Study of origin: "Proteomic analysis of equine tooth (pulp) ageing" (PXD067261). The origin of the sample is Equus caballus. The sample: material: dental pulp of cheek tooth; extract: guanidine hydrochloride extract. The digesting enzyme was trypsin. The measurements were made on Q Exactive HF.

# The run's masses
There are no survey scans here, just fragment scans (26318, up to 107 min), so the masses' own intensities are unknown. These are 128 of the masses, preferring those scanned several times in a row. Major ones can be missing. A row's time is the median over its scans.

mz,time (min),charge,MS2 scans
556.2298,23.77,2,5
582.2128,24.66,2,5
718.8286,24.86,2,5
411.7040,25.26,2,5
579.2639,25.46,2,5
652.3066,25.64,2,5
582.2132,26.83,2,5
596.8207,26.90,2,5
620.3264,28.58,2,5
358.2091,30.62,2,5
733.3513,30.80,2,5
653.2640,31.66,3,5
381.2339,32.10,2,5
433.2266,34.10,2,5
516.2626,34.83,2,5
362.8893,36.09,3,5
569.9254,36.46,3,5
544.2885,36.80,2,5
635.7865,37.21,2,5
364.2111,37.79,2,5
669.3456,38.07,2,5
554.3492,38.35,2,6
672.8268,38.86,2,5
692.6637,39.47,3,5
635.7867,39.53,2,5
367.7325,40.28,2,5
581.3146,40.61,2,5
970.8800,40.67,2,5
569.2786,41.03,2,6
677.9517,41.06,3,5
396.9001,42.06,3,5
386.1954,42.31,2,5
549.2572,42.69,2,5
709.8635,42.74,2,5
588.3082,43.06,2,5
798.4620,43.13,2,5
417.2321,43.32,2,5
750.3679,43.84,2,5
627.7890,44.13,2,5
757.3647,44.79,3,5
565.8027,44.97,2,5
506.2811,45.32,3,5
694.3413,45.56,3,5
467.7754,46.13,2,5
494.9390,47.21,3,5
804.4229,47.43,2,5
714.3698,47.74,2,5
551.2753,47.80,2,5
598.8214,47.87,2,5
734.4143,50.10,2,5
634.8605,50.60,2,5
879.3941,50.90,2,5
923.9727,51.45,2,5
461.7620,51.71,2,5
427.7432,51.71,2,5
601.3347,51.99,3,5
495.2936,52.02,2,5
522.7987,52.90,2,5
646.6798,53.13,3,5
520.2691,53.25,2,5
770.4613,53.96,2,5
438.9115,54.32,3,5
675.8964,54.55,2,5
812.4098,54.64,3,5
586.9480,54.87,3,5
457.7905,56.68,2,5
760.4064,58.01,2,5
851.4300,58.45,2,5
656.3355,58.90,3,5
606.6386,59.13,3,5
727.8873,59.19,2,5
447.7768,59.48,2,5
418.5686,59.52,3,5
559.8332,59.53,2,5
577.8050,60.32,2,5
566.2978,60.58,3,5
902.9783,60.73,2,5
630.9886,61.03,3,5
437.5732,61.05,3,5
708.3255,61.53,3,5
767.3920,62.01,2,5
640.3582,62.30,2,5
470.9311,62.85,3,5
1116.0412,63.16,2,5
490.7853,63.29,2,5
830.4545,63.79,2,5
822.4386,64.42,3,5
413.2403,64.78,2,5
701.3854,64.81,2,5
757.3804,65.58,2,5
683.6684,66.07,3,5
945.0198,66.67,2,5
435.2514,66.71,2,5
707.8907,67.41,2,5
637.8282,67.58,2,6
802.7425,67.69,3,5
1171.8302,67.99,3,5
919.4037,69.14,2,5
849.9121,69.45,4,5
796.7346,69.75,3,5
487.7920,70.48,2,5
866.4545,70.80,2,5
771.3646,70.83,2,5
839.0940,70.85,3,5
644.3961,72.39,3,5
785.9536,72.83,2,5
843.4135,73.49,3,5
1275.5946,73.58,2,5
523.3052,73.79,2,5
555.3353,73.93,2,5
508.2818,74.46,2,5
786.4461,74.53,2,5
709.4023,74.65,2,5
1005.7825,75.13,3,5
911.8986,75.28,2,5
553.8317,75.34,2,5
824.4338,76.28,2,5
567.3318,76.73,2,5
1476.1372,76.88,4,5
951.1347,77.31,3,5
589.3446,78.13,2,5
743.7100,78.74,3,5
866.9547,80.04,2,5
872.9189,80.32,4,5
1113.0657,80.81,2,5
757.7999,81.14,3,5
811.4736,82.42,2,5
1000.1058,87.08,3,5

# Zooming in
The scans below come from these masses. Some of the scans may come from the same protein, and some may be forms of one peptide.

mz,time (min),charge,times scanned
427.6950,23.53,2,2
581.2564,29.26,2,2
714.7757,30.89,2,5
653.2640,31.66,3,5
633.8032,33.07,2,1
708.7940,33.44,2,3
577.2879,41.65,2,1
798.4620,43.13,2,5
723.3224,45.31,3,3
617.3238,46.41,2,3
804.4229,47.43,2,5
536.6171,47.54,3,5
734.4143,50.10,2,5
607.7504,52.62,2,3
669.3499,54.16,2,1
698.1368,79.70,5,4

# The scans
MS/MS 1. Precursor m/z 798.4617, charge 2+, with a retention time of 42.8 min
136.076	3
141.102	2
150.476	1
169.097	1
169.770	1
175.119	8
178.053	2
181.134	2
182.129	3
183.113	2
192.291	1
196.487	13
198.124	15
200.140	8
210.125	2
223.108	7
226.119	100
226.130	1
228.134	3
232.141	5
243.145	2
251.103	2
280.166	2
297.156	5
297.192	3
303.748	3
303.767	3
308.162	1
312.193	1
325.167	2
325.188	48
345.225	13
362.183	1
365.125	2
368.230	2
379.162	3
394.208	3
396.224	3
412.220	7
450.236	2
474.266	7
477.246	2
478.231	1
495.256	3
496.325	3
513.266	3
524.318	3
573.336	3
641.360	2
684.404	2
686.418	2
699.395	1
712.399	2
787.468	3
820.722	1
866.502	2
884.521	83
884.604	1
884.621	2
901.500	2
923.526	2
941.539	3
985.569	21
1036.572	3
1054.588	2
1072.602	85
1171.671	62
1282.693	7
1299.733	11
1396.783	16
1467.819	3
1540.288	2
Ion assignments:
226.12  int(PQ)
1072.60  y10+
884.52  y8+
1171.67  y11+
325.19  int(PQV)
985.57  y9+
1396.78  y13+
198.12  int(PQ-CO)
345.23  y3+
1299.73  y12+
200.14  b2+
175.12  y1+
412.22  int(PQVS)
1282.69  y12-NH3+
474.27  y4+
297.16  int(APQ)
232.14  y2+
1467.82  y14+
396.22  b8-H2O++
573.34  y5+
787.47  y7+
228.13  int(QV)
513.27  int(PQVST)
297.19  b3+
496.33  a5+
524.32  b5+
182.13  b2-H2O+
712.40  b7+
280.17  b3-NH3+
183.11  b2-NH3+
686.42  y6+
1054.59  y10-H2O+
684.40  a7+
141.10  int(AP-CO)
641.36  y12-H2O++
866.50  y8-H2O+
169.10  int(AP)
312.19  int(PTL)
Proposed peptides:
  KAPQVSTPTLVEIGR	0.99
From: Albumin (ALB, P35747)

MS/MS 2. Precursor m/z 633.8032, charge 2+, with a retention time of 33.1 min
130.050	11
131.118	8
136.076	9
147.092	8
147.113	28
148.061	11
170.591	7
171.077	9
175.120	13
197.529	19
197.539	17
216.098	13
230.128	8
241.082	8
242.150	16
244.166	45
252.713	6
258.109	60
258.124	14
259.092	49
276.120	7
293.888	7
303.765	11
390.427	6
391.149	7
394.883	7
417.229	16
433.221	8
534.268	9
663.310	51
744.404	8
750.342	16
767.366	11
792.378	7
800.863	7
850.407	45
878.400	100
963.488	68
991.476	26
Ion assignments:
878.40  b7+
963.49  a8+
258.11  y2-H2O+
663.31  b5+
259.09  y2-NH3+
850.41  a7+
991.48  b8+
242.15  int(QL)
750.34  b6+
216.10  int(SQ)
130.05  y1-H2O+
148.06  y1+
534.27  b4+
433.22  b3+
276.12  y2+
Proposed peptides:
  REFTESQLQE	0.99
From: Transgelin (SIDT2, A0A5F5PZ70)

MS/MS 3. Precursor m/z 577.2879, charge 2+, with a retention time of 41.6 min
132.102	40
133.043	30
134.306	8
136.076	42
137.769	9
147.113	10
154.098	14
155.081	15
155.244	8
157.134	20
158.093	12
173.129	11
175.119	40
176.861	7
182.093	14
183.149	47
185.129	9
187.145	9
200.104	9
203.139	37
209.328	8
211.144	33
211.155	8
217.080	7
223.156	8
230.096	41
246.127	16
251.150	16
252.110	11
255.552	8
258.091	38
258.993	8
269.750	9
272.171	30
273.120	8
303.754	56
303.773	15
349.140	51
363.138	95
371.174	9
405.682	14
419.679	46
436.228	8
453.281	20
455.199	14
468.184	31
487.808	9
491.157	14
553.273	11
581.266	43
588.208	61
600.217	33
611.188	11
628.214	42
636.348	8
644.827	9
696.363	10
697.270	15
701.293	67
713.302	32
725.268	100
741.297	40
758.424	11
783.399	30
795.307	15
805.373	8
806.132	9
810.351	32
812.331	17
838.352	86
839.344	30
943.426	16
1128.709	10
Ion assignments:
725.27  int(PC[+57.0215]SENH)
838.35  b7+
701.29  b6+
588.21  int(PC[+57.0215]SEN)
183.15  a2+
419.68  b7++
132.10  y1+
203.14  y2+
211.14  b2+
810.35  a7+
468.18  int(SENH)
133.04  immonium C(cam)
783.40  y7+
453.28  y4+
943.43  y8+
491.16  int(C[+57.0215]SEN)
696.36  y6+
371.17  b3+
185.13  y2-H2O+
436.23  int(NHLA)
Proposed peptides:
  LPC[+57.0215]SENHLAL	0.99
From: Albumin (ALB, P35747)

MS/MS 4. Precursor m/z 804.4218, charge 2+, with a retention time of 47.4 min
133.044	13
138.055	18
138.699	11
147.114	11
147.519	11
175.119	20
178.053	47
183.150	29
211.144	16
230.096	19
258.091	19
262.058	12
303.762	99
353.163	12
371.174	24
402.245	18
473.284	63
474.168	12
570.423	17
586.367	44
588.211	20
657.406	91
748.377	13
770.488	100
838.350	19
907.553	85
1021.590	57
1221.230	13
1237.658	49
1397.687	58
Against scan 3, this peptide measures about 454.27 Da heavier. Shared peaks include that scan's b2+, b3+ and b7+. Moved by the same mass: that scan's y1+ to 586.37 (y5+ here), y2+ to 657.41 (y6+ here), y4+ to 907.55 (y8+ here), y7+ to 1237.66 (y11+ here), y8+ to 1397.69 (y12+ here).
Ion assignments:
770.49  y7+
657.41  y6+
907.55  y8+
473.28  y4+
1397.69  y12+
1021.59  y9+
1237.66  y11+
586.37  y5+
183.15  a2+
371.17  b3+
588.21  int(PC[+57.0215]SEN)
175.12  y1+
838.35  b7+
258.09  int(PC[+57.0215])
230.10  int(PC[+57.0215]-CO)
402.25  y3+
211.14  b2+
133.04  immonium C(cam)
474.17  int(PC[+57.0215]SE)
353.16  b3-H2O+
Proposed peptides:
  LPC[+57.0215]SENHLALALNR	0.99
From: Albumin (ALB, P35747)

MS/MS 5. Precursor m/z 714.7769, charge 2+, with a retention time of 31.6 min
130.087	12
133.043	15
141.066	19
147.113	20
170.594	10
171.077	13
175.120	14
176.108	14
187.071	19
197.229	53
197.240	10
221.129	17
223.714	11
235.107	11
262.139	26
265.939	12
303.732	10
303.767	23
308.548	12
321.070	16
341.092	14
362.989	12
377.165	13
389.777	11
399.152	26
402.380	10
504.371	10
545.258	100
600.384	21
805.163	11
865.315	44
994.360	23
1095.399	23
Ion assignments:
545.26  y5+
865.32  y7+
399.15  int(PADD)
262.14  y2+
1095.40  y9+
994.36  y8+
147.11  y1+
187.07  b2+
321.07  int(C[+57.0215]C[+57.0215])
133.04  immonium C(cam)
377.17  y3+
130.09  y1-NH3+
Proposed peptides:
  ADFTEC[+57.0215]C[+57.0215]PADDK	0.99
From: Albumin (ALB, P35747)

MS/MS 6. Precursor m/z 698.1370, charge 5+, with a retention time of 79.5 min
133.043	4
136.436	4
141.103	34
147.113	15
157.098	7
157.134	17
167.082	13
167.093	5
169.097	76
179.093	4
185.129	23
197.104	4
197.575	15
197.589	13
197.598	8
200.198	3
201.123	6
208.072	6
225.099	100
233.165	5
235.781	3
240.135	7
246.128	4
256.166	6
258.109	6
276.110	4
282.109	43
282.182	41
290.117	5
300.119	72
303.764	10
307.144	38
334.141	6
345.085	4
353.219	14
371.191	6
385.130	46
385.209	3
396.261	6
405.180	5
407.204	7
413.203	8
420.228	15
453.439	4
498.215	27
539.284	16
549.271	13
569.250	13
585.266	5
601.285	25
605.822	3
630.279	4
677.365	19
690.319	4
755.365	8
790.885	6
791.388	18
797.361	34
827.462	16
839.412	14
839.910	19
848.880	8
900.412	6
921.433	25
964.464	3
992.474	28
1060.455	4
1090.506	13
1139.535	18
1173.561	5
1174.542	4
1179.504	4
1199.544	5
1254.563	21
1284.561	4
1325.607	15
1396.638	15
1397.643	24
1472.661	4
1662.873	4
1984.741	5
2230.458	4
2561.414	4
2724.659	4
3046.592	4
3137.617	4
Ion assignments:
225.10  b2+
169.10  int(PA)
300.12  int(PSD)
385.13  b3+
282.11  int(PSD-H2O)
282.18  int(LPA)
307.14  y2+
141.10  int(PA-CO)
797.36  b7+
992.47  y8+
498.22  b4+
921.43  y7+
1397.64  b12+
185.13  int(IA)
1254.56  y10+
677.37  y5+
839.91  y15++ isotope
1139.54  y9+
157.13  int(IA-CO)
539.28  int(PALAAD)
1325.61  y11+
1396.64  y12+
420.23  y3+
147.11  y1+
839.41  y15++
353.22  int(PALA)
549.27  y4+
569.25  b5+
755.37  y13++
413.20  int(DLPS)
848.88  b15++
790.89  y14++
256.17  int(ALA)
334.14  int(ADF)
371.19  int(LAAD)
258.11  int(AAD)
585.27  b10++
290.12  y2-NH3+
405.18  int(AADF)
1284.56  b11+
133.04  immonium C(cam)
1174.54  b22++
197.10  a2+
690.32  b12-H2O++
Proposed peptides:
  SHC[+57.0215]IAEVKEDDLPSDLPALAADFAEDKEIC[+57.0215]K	0.99
From: Albumin (ALB, P35747)

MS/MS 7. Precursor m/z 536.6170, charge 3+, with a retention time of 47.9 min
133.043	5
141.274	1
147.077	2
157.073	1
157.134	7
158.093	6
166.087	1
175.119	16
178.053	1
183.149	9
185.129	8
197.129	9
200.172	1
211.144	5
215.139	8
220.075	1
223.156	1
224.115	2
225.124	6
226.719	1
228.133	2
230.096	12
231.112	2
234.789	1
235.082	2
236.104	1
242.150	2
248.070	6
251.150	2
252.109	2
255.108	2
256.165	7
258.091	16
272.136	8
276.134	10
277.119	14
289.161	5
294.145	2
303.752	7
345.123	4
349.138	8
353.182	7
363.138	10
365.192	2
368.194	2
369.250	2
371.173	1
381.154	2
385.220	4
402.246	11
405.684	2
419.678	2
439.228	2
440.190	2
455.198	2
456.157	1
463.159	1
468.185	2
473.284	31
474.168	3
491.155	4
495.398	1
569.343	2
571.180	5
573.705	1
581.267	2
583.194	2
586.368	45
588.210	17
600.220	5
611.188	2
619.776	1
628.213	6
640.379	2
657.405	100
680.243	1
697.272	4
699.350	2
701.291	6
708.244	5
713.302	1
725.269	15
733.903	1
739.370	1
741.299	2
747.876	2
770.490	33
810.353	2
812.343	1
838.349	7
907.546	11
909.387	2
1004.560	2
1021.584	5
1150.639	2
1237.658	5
The same neutral mass as scan 4, at another charge and at about the same time. Recurring here: that scan's y3+, y4+, y5+, y6+, y7+, y8+, y9+ and y11+.
Ion assignments:
657.41  y6+
586.37  y5+
770.49  y7+
473.28  y4+
588.21  int(PC[+57.0215]SEN)
175.12  y1+
258.09  int(PC[+57.0215])
725.27  int(PC[+57.0215]SENH)
230.10  int(PC[+57.0215]-CO)
907.55  y8+
402.25  y3+
363.14  int(ENH-H2O)
183.15  a2+
185.13  int(LA)
272.14  y2-NH3+
838.35  b7+
256.17  int(ALA)
157.13  int(LA-CO)
701.29  b6+
248.07  int(C[+57.0215]S)
158.09  y1-NH3+
289.16  y2+
133.04  immonium C(cam)
1237.66  y11+
1021.58  y9+
211.14  b2+
385.22  y3-NH3+
491.16  int(C[+57.0215]SEN)
345.12  int(PC[+57.0215]S)
474.17  int(PC[+57.0215]SE)
252.11  int(NH)
369.25  int(LALA)
699.35  y12++
468.19  int(SENH)
640.38  y6-NH3+
419.68  b7++
569.34  y5-NH3+
1004.56  y9-NH3+
810.35  a7+
251.15  int(HL)
228.13  int(LN)
747.88  y13++
381.15  int(ENH)
365.19  int(NHL)
440.19  b4-H2O+
1150.64  y10+
224.12  int(NH-CO)
371.17  b3+
739.37  y13-NH3++
223.16  int(HL-CO)
220.08  int(C[+57.0215]S-CO)
Proposed peptides:
  LPC[+57.0215]SENHLALALNR	0.99
From: Albumin (ALB, P35747)

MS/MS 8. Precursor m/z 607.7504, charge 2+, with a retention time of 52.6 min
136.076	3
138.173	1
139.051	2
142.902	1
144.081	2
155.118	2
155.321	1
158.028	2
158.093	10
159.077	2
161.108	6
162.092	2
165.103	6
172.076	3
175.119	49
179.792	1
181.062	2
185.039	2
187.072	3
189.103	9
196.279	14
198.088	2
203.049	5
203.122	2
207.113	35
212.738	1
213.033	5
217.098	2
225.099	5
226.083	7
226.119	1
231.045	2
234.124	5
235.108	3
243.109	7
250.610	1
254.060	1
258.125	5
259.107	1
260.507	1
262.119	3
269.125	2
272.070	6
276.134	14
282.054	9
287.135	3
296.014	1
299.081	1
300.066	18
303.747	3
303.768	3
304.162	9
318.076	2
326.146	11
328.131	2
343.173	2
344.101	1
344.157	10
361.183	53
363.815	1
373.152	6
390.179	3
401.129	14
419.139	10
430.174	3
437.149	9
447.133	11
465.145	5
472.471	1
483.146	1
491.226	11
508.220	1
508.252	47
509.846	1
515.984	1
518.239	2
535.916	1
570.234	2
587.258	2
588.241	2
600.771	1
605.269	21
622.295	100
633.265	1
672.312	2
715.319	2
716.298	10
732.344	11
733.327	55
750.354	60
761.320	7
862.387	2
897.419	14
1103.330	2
Ion assignments:
622.30  y5+
750.35  y6+
733.33  y6-NH3+
361.18  y3+
175.12  y1+
508.25  y4+
207.11  int(SF-CO)
605.27  y5-NH3+
300.07  b3-H2O+
276.13  int(FQ)
897.42  y7+
491.23  y4-NH3+
447.13  b4-H2O+
732.34  y6-H2O+
158.09  y1-NH3+
344.16  y3-NH3+
304.16  y2+
437.15  a4+
243.11  int(QN)
203.05  a2+
213.03  b2-H2O+
465.15  b4+
234.12  int(NF-CO)
287.14  y2-NH3+
187.07  int(GE)
262.12  int(NF)
235.11  int(SF)
390.18  int(FQN)
217.10  int(SF-H2O)
318.08  b3+
159.08  int(GE-CO)
343.17  y3-H2O+
231.05  b2+
Proposed peptides:
  C[+39.9949]SSFQNFGER	0.75
From: Albumin (ALB, P35747), if the peptide is right

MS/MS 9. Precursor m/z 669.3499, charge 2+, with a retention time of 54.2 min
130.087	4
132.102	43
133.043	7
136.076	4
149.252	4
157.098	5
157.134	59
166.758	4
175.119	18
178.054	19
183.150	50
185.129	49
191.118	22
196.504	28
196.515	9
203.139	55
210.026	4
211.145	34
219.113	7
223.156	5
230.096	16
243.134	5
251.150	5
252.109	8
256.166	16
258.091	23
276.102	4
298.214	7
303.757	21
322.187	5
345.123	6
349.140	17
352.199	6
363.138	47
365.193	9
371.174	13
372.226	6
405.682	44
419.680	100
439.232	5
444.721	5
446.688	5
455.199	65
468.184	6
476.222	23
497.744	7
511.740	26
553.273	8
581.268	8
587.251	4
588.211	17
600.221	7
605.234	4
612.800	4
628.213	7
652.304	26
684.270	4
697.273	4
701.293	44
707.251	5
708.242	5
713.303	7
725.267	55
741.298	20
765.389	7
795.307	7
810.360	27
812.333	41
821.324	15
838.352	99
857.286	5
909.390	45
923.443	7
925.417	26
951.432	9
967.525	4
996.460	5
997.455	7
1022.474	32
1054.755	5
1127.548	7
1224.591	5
Relative to scan 3, the neutral mass is about 184.12 Da heavier. The peaks in common include that scan's b2+, b3+, b6+, b7+, b7++, y1+ and y2+. Moved by the same mass: scan 3's y7+ to 967.53 (y9+ here), y8+ to 1127.55 (y10+ here).
Ion assignments:
419.68  b7++
838.35  b7+
203.14  y2+
725.27  int(PC[+57.0215]SENH)
183.15  a2+
185.13  y2-H2O+
701.29  b6+
132.10  y1+
211.15  b2+
1022.47  b9+
810.36  a7+
511.74  b9++
476.22  b8++
588.21  int(PC[+57.0215]SEN)
256.17  int(ALA)
821.32  b7-NH3+
371.17  b3+
951.43  b8+
365.19  int(NHL)
133.04  immonium C(cam)
298.21  y3-H2O+
923.44  a8+
1127.55  y10+
468.18  int(SENH)
345.12  int(PC[+57.0215]S)
322.19  int(HLA)
967.53  y9+
684.27  b6-NH3+
587.25  b5+
Proposed peptides:
  LPC[+57.0215]SENHLALAL	0.98
From: Albumin (ALB, P35747)

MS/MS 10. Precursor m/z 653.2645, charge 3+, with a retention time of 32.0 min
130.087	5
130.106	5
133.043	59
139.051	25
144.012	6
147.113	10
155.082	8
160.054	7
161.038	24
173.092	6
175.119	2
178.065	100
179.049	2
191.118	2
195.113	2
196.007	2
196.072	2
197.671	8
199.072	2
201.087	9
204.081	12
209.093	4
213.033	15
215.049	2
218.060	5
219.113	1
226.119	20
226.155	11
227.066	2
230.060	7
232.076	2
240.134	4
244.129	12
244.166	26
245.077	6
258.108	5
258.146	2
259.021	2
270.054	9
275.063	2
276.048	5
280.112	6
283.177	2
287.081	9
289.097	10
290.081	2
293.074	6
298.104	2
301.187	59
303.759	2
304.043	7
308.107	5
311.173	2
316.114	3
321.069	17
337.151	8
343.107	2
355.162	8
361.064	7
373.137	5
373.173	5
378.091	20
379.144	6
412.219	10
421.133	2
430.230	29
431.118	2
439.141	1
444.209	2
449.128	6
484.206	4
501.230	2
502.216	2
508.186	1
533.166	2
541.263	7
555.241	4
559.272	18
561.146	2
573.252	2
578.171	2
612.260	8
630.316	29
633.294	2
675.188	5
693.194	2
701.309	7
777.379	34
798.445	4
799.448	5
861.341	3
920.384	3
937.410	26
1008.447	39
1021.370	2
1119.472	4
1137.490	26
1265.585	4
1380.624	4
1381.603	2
Ion assignments:
301.19  y3+
133.04  a1+
1008.45  y9+
777.38  y7+
430.23  y4+
630.32  y6+
937.41  y8+
244.17  y2+
1137.49  y10+
378.09  b3+
559.27  y5+
321.07  b2+
244.13  int(DK)
204.08  int(AC[+57.0215]-CO)
226.16  y2-H2O+
289.10  int(C[+57.0215]GA)
412.22  y4-H2O+
147.11  y1+
201.09  int(AE)
155.08  int(GP)
355.16  int(EDK-H2O)
541.26  y5-H2O+
245.08  int(ED)
293.07  a2+
449.13  b4+
280.11  int(C[+57.0215]F-CO)
173.09  int(AE-CO)
379.14  int(AC[+57.0215]F)
218.06  int(C[+57.0215]G)
373.17  int(EDK)
373.14  int(GAED)
130.09  y1-NH3+
258.11  int(GAE)
675.19  b6-H2O+
308.11  int(C[+57.0215]F)
1119.47  y10-H2O+
240.13  int(KE-H2O)
1265.59  y11+
1380.62  y12+
316.11  int(AED)
920.38  y8-NH3+
232.08  int(AC[+57.0215])
431.12  b4-H2O+
227.07  int(ED-H2O)
258.15  int(KE)
421.13  a4+
578.17  b5+
444.21  int(AEDK)
693.19  b6+
191.12  int(FA-CO)
1021.37  b9+
283.18  y3-H2O+
502.22  int(EDKE)
298.10  int(AED-H2O)
633.29  y11++
508.19  int(EAC[+57.0215]F)
219.11  int(FA)
Proposed peptides:
  C[+57.0215]C[+57.0215]GAEDKEAC[+57.0215]FAEEGPK	0.99
From: a variant or close relative of Albumin (ALB, P35747)

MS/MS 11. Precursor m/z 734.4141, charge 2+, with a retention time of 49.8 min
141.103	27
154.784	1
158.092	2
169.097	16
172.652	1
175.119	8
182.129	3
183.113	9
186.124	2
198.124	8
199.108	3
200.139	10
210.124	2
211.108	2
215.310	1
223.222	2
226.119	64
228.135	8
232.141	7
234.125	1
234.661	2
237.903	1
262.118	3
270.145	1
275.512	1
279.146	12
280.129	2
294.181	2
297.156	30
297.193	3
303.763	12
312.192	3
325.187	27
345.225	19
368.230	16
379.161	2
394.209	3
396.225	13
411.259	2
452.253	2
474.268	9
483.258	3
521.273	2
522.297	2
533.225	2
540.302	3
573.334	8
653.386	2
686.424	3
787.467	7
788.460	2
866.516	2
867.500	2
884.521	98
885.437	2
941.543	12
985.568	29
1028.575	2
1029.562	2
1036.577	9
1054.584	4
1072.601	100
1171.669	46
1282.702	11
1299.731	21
Against scan 1, this peptide measures about 128.10 Da lighter. The peaks in common include that scan's y5+, y6+, y7+, y8+, y9+, y10+, y11+ and y12+. Moved by the same mass: that scan's b3+ to 169.10 (b2+ here), b5+ to 396.23 (b4+ here).
Ion assignments:
1072.60  y10+
884.52  y8+
226.12  int(PQ)
1171.67  y11+
297.16  b3+
985.57  y9+
325.19  int(PQV)
141.10  a2+
1299.73  y12+
345.23  y3+
368.23  a4+
169.10  b2+
396.23  b4+
279.15  b3-H2O+
1282.70  y12-NH3+
200.14  int(QV-CO)
474.27  y4+
198.12  int(PQ-CO)
228.14  int(QV)
175.12  y1+
573.33  y5+
232.14  y2+
787.47  y7+
1054.58  y10-H2O+
483.26  b5+
540.30  int(PTLVE)
686.42  y6+
199.11  int(TP)
312.19  int(PTL)
866.52  y8-H2O+
867.50  y8-NH3+
411.26  int(PTLV)
294.18  int(PTL-H2O)
280.13  b3-NH3+
158.09  y1-NH3+
653.39  int(PTLVEI)
Proposed peptides:
  APQVSTPTLVEIGR	0.99
From: Albumin (ALB, P35747)

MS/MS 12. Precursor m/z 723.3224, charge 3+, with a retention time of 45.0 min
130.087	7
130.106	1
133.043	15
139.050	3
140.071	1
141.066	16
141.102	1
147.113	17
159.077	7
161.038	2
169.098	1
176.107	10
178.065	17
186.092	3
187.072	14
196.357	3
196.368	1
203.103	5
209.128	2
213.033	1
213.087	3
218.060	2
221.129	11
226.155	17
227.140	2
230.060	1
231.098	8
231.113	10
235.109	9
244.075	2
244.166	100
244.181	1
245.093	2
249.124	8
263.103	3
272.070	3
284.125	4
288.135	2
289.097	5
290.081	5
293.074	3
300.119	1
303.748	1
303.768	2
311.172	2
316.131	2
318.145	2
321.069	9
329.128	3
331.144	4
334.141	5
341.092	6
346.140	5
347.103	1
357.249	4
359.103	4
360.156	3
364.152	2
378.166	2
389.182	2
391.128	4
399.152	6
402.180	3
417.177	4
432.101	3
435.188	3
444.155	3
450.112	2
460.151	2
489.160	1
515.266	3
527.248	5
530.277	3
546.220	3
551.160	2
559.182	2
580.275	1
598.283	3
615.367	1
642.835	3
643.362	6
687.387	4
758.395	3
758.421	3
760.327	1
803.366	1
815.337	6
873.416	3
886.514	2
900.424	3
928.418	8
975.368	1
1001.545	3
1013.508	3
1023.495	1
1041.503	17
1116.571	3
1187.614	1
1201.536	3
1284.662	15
Relative to scan 5, this peptide measures about 739.41 Da heavier. Recurring here: scan 5's b2+ and y1+. Moved by the same mass: that scan's y2+ to 1001.55 (y9+ here), y3+ to 1116.57 (y10+ here), y5+ to 1284.66 (y12+ here).
Ion assignments:
244.17  y2+
226.16  y2-H2O+
147.11  y1+
1284.66  y12+
133.04  immonium C(cam)
187.07  b2+
130.09  y1-NH3+
159.08  a2+
399.15  int(PADD)
346.14  int(DFT-H2O)
289.10  int(AGC[+57.0215])
334.14  b3+
527.25  int(PADDK)
284.13  int(PAD)
391.13  int(TEC[+57.0215])
417.18  b4-H2O+
331.14  int(GC[+57.0215]L)
357.25  y3+
687.39  y6+
1001.55  y9+
402.18  int(AGC[+57.0215]L)
758.42  y7+
642.84  y12++
1116.57  y10+
546.22  b5-H2O+
432.10  int(EC[+57.0215]C[+57.0215]-H2O)
360.16  int(FTE-H2O)
329.13  int(C[+57.0215]PA)
444.16  int(C[+57.0215]PAD)
598.28  int(PADDKA)
435.19  b4+
450.11  int(EC[+57.0215]C[+57.0215])
886.51  y8+
378.17  int(FTE)
551.16  int(TEC[+57.0215]C[+57.0215])
364.15  int(DFT)
227.14  y2-NH3+
316.13  b3-H2O+
1187.61  y11+
489.16  int(C[+57.0215]C[+57.0215]PA)
Proposed peptides:
  ADFTEC[+57.0215]C[+57.0215]PADDKAGC[+57.0215]LIPK	0.99
From: a variant or close relative of Albumin (ALB, P35747)

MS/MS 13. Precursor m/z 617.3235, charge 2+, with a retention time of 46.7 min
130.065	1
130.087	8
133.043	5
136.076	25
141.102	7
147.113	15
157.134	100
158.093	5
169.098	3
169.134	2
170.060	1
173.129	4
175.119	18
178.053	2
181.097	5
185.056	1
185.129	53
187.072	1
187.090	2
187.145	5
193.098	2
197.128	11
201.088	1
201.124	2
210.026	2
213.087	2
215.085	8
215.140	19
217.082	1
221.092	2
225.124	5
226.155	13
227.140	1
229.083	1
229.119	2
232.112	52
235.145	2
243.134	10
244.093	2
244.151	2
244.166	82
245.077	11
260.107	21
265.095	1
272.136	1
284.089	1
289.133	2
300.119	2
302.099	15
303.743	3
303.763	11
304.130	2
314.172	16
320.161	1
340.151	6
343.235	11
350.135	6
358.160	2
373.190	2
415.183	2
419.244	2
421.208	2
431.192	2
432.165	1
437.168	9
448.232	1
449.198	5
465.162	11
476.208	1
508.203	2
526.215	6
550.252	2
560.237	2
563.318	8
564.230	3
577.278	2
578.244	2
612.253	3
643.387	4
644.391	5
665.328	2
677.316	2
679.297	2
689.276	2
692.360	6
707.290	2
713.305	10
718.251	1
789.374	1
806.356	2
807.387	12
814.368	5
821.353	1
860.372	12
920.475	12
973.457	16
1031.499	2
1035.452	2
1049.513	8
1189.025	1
Ion assignments:
157.13  a2+
244.17  y2+
185.13  b2+
136.08  immonium Y
215.14  int(LE-CO)
314.17  b3+
147.11  y1+
302.10  int(DEG)
226.16  y2-H2O+
920.48  y8+
807.39  y7+
245.08  int(DE)
343.24  y3+
197.13  int(VP)
465.16  int(DEGY)
243.13  int(LE)
563.32  y5+
1049.51  y9+
130.09  y1-NH3+
692.36  y6+
340.15  int(ELD-H2O)
350.14  int(EGY)
225.12  int(LE-H2O)
1031.50  y9-H2O+
358.16  int(ELD)
229.12  int(LD)
415.18  int(LDEG)
201.12  int(LD-CO)
193.10  int(GY-CO)
221.09  int(GY)
169.13  int(VP-CO)
320.16  int(GYV)
789.37  y7-H2O+
227.14  y2-NH3+
187.07  int(EG)
284.09  int(DEG-H2O)
217.08  int(DE-CO)
Proposed peptides:
  ALELDEGYVPK	0.99
From: Albumin (ALB, P35747)

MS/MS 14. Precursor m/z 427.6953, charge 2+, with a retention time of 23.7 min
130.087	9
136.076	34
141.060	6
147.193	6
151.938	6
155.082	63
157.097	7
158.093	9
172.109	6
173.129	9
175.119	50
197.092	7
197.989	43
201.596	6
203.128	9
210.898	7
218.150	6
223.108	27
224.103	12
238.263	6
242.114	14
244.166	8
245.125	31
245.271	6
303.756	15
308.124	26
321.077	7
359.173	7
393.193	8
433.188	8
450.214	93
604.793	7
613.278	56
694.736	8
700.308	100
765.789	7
Ion assignments:
700.31  y6+
450.21  y4+
155.08  b2+
613.28  y5+
175.12  y1+
136.08  immonium Y
245.13  y2-NH3+
308.12  int(SYG)
242.11  b3+
224.10  b3-H2O+
158.09  y1-NH3+
393.19  y3+
433.19  y4-NH3+
Proposed peptides:
  GPSYGMSR	0.99
From: Transgelin (SIDT2, A0A5F5PZ70)

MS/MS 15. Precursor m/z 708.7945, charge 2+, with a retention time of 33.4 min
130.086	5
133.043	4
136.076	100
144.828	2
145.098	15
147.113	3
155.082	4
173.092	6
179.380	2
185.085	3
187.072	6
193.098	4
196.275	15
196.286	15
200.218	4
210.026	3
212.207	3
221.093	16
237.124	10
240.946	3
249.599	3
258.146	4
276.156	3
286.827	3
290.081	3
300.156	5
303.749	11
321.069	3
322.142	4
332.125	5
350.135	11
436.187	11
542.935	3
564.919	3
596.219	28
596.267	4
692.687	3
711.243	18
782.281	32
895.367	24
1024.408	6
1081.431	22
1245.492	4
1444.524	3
Ion assignments:
136.08  immonium Y
782.28  y6+
596.22  y4+
895.37  y7+
1081.43  y9+
711.24  y5+
221.09  int(YG)
145.10  a2+
436.19  y3+
350.14  int(YGE)
173.09  b2+
1024.41  y8+
187.07  int(GE)
300.16  int(GEL)
332.13  int(YGE-H2O)
130.09  y1-NH3+
258.15  y2-H2O+
193.10  int(YG-CO)
155.08  b2-H2O+
322.14  int(TYG)
133.04  immonium C(cam)
290.08  int(C[+57.0215]E)
321.07  int(C[+57.0215]C[+57.0215])
276.16  y2+
147.11  y1+
Proposed peptides:
  ATYGELADC[+57.0215]C[+57.0215]EK	0.99
From: Albumin (ALB, P35747)

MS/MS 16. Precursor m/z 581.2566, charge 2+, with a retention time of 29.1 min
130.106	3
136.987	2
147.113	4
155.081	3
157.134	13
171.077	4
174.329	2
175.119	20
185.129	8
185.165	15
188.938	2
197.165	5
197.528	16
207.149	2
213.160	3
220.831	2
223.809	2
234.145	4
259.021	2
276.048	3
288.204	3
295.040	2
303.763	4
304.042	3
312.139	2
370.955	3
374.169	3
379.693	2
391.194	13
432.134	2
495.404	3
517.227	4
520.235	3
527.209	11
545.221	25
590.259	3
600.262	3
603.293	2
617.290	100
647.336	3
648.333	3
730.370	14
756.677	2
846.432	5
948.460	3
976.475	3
Ion assignments:
617.29  y5+
545.22  b4+
175.12  y1+
730.37  y6+
391.19  y3+
527.21  b4-H2O+
517.23  a4+
276.05  a2+
304.04  b2+
600.26  y5-NH3+
520.24  y4+
374.17  y3-NH3+
432.13  b3+
Proposed peptides:
  C[+39.9949]C[+57.0215]KLPESER	0.90
From: Albumin (ALB, P35747)

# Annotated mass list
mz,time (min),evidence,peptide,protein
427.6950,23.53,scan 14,GPSYGMSR,SIDT2
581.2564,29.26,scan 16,C[+39.9949]C[+57.0215]KLPESER,ALB
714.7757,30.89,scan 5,ADFTEC[+57.0215]C[+57.0215]PADDK,ALB
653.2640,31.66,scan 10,C[+57.0215]C[+57.0215]GAEDKEAC[+57.0215]FAEEGPK,a variant or close relative of ALB
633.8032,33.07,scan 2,REFTESQLQE,SIDT2
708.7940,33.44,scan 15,ATYGELADC[+57.0215]C[+57.0215]EK,ALB
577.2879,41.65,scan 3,LPC[+57.0215]SENHLAL,ALB
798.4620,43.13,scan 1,KAPQVSTPTLVEIGR,ALB
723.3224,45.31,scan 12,ADFTEC[+57.0215]C[+57.0215]PADDKAGC[+57.0215]LIPK,a variant or close relative of ALB
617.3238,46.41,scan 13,ALELDEGYVPK,ALB
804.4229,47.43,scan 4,LPC[+57.0215]SENHLALALNR,ALB
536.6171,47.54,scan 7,LPC[+57.0215]SENHLALALNR,ALB
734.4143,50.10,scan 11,APQVSTPTLVEIGR,ALB
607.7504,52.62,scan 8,C[+39.9949]SSFQNFGER (uncertain),"ALB, if the peptide is right"
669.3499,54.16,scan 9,LPC[+57.0215]SENHLALAL,ALB
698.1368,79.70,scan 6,SHC[+57.0215]IAEVKEDDLPSDLPALAADFAEDKEIC[+57.0215]K,ALB

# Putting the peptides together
- Scans 1, 3, 4, 5, 6, 7, 9, 10, 11, 12, 13, 15 and 16: 12 peptides of Albumin (ALB, P35747) or of its close relatives. Scan 8 may belong here too.
- Scans 2 and 14: 2 peptides of Transgelin (SIDT2, A0A5F5PZ70). These scans cover residues 96-103 and 252-261 of its 292 residues.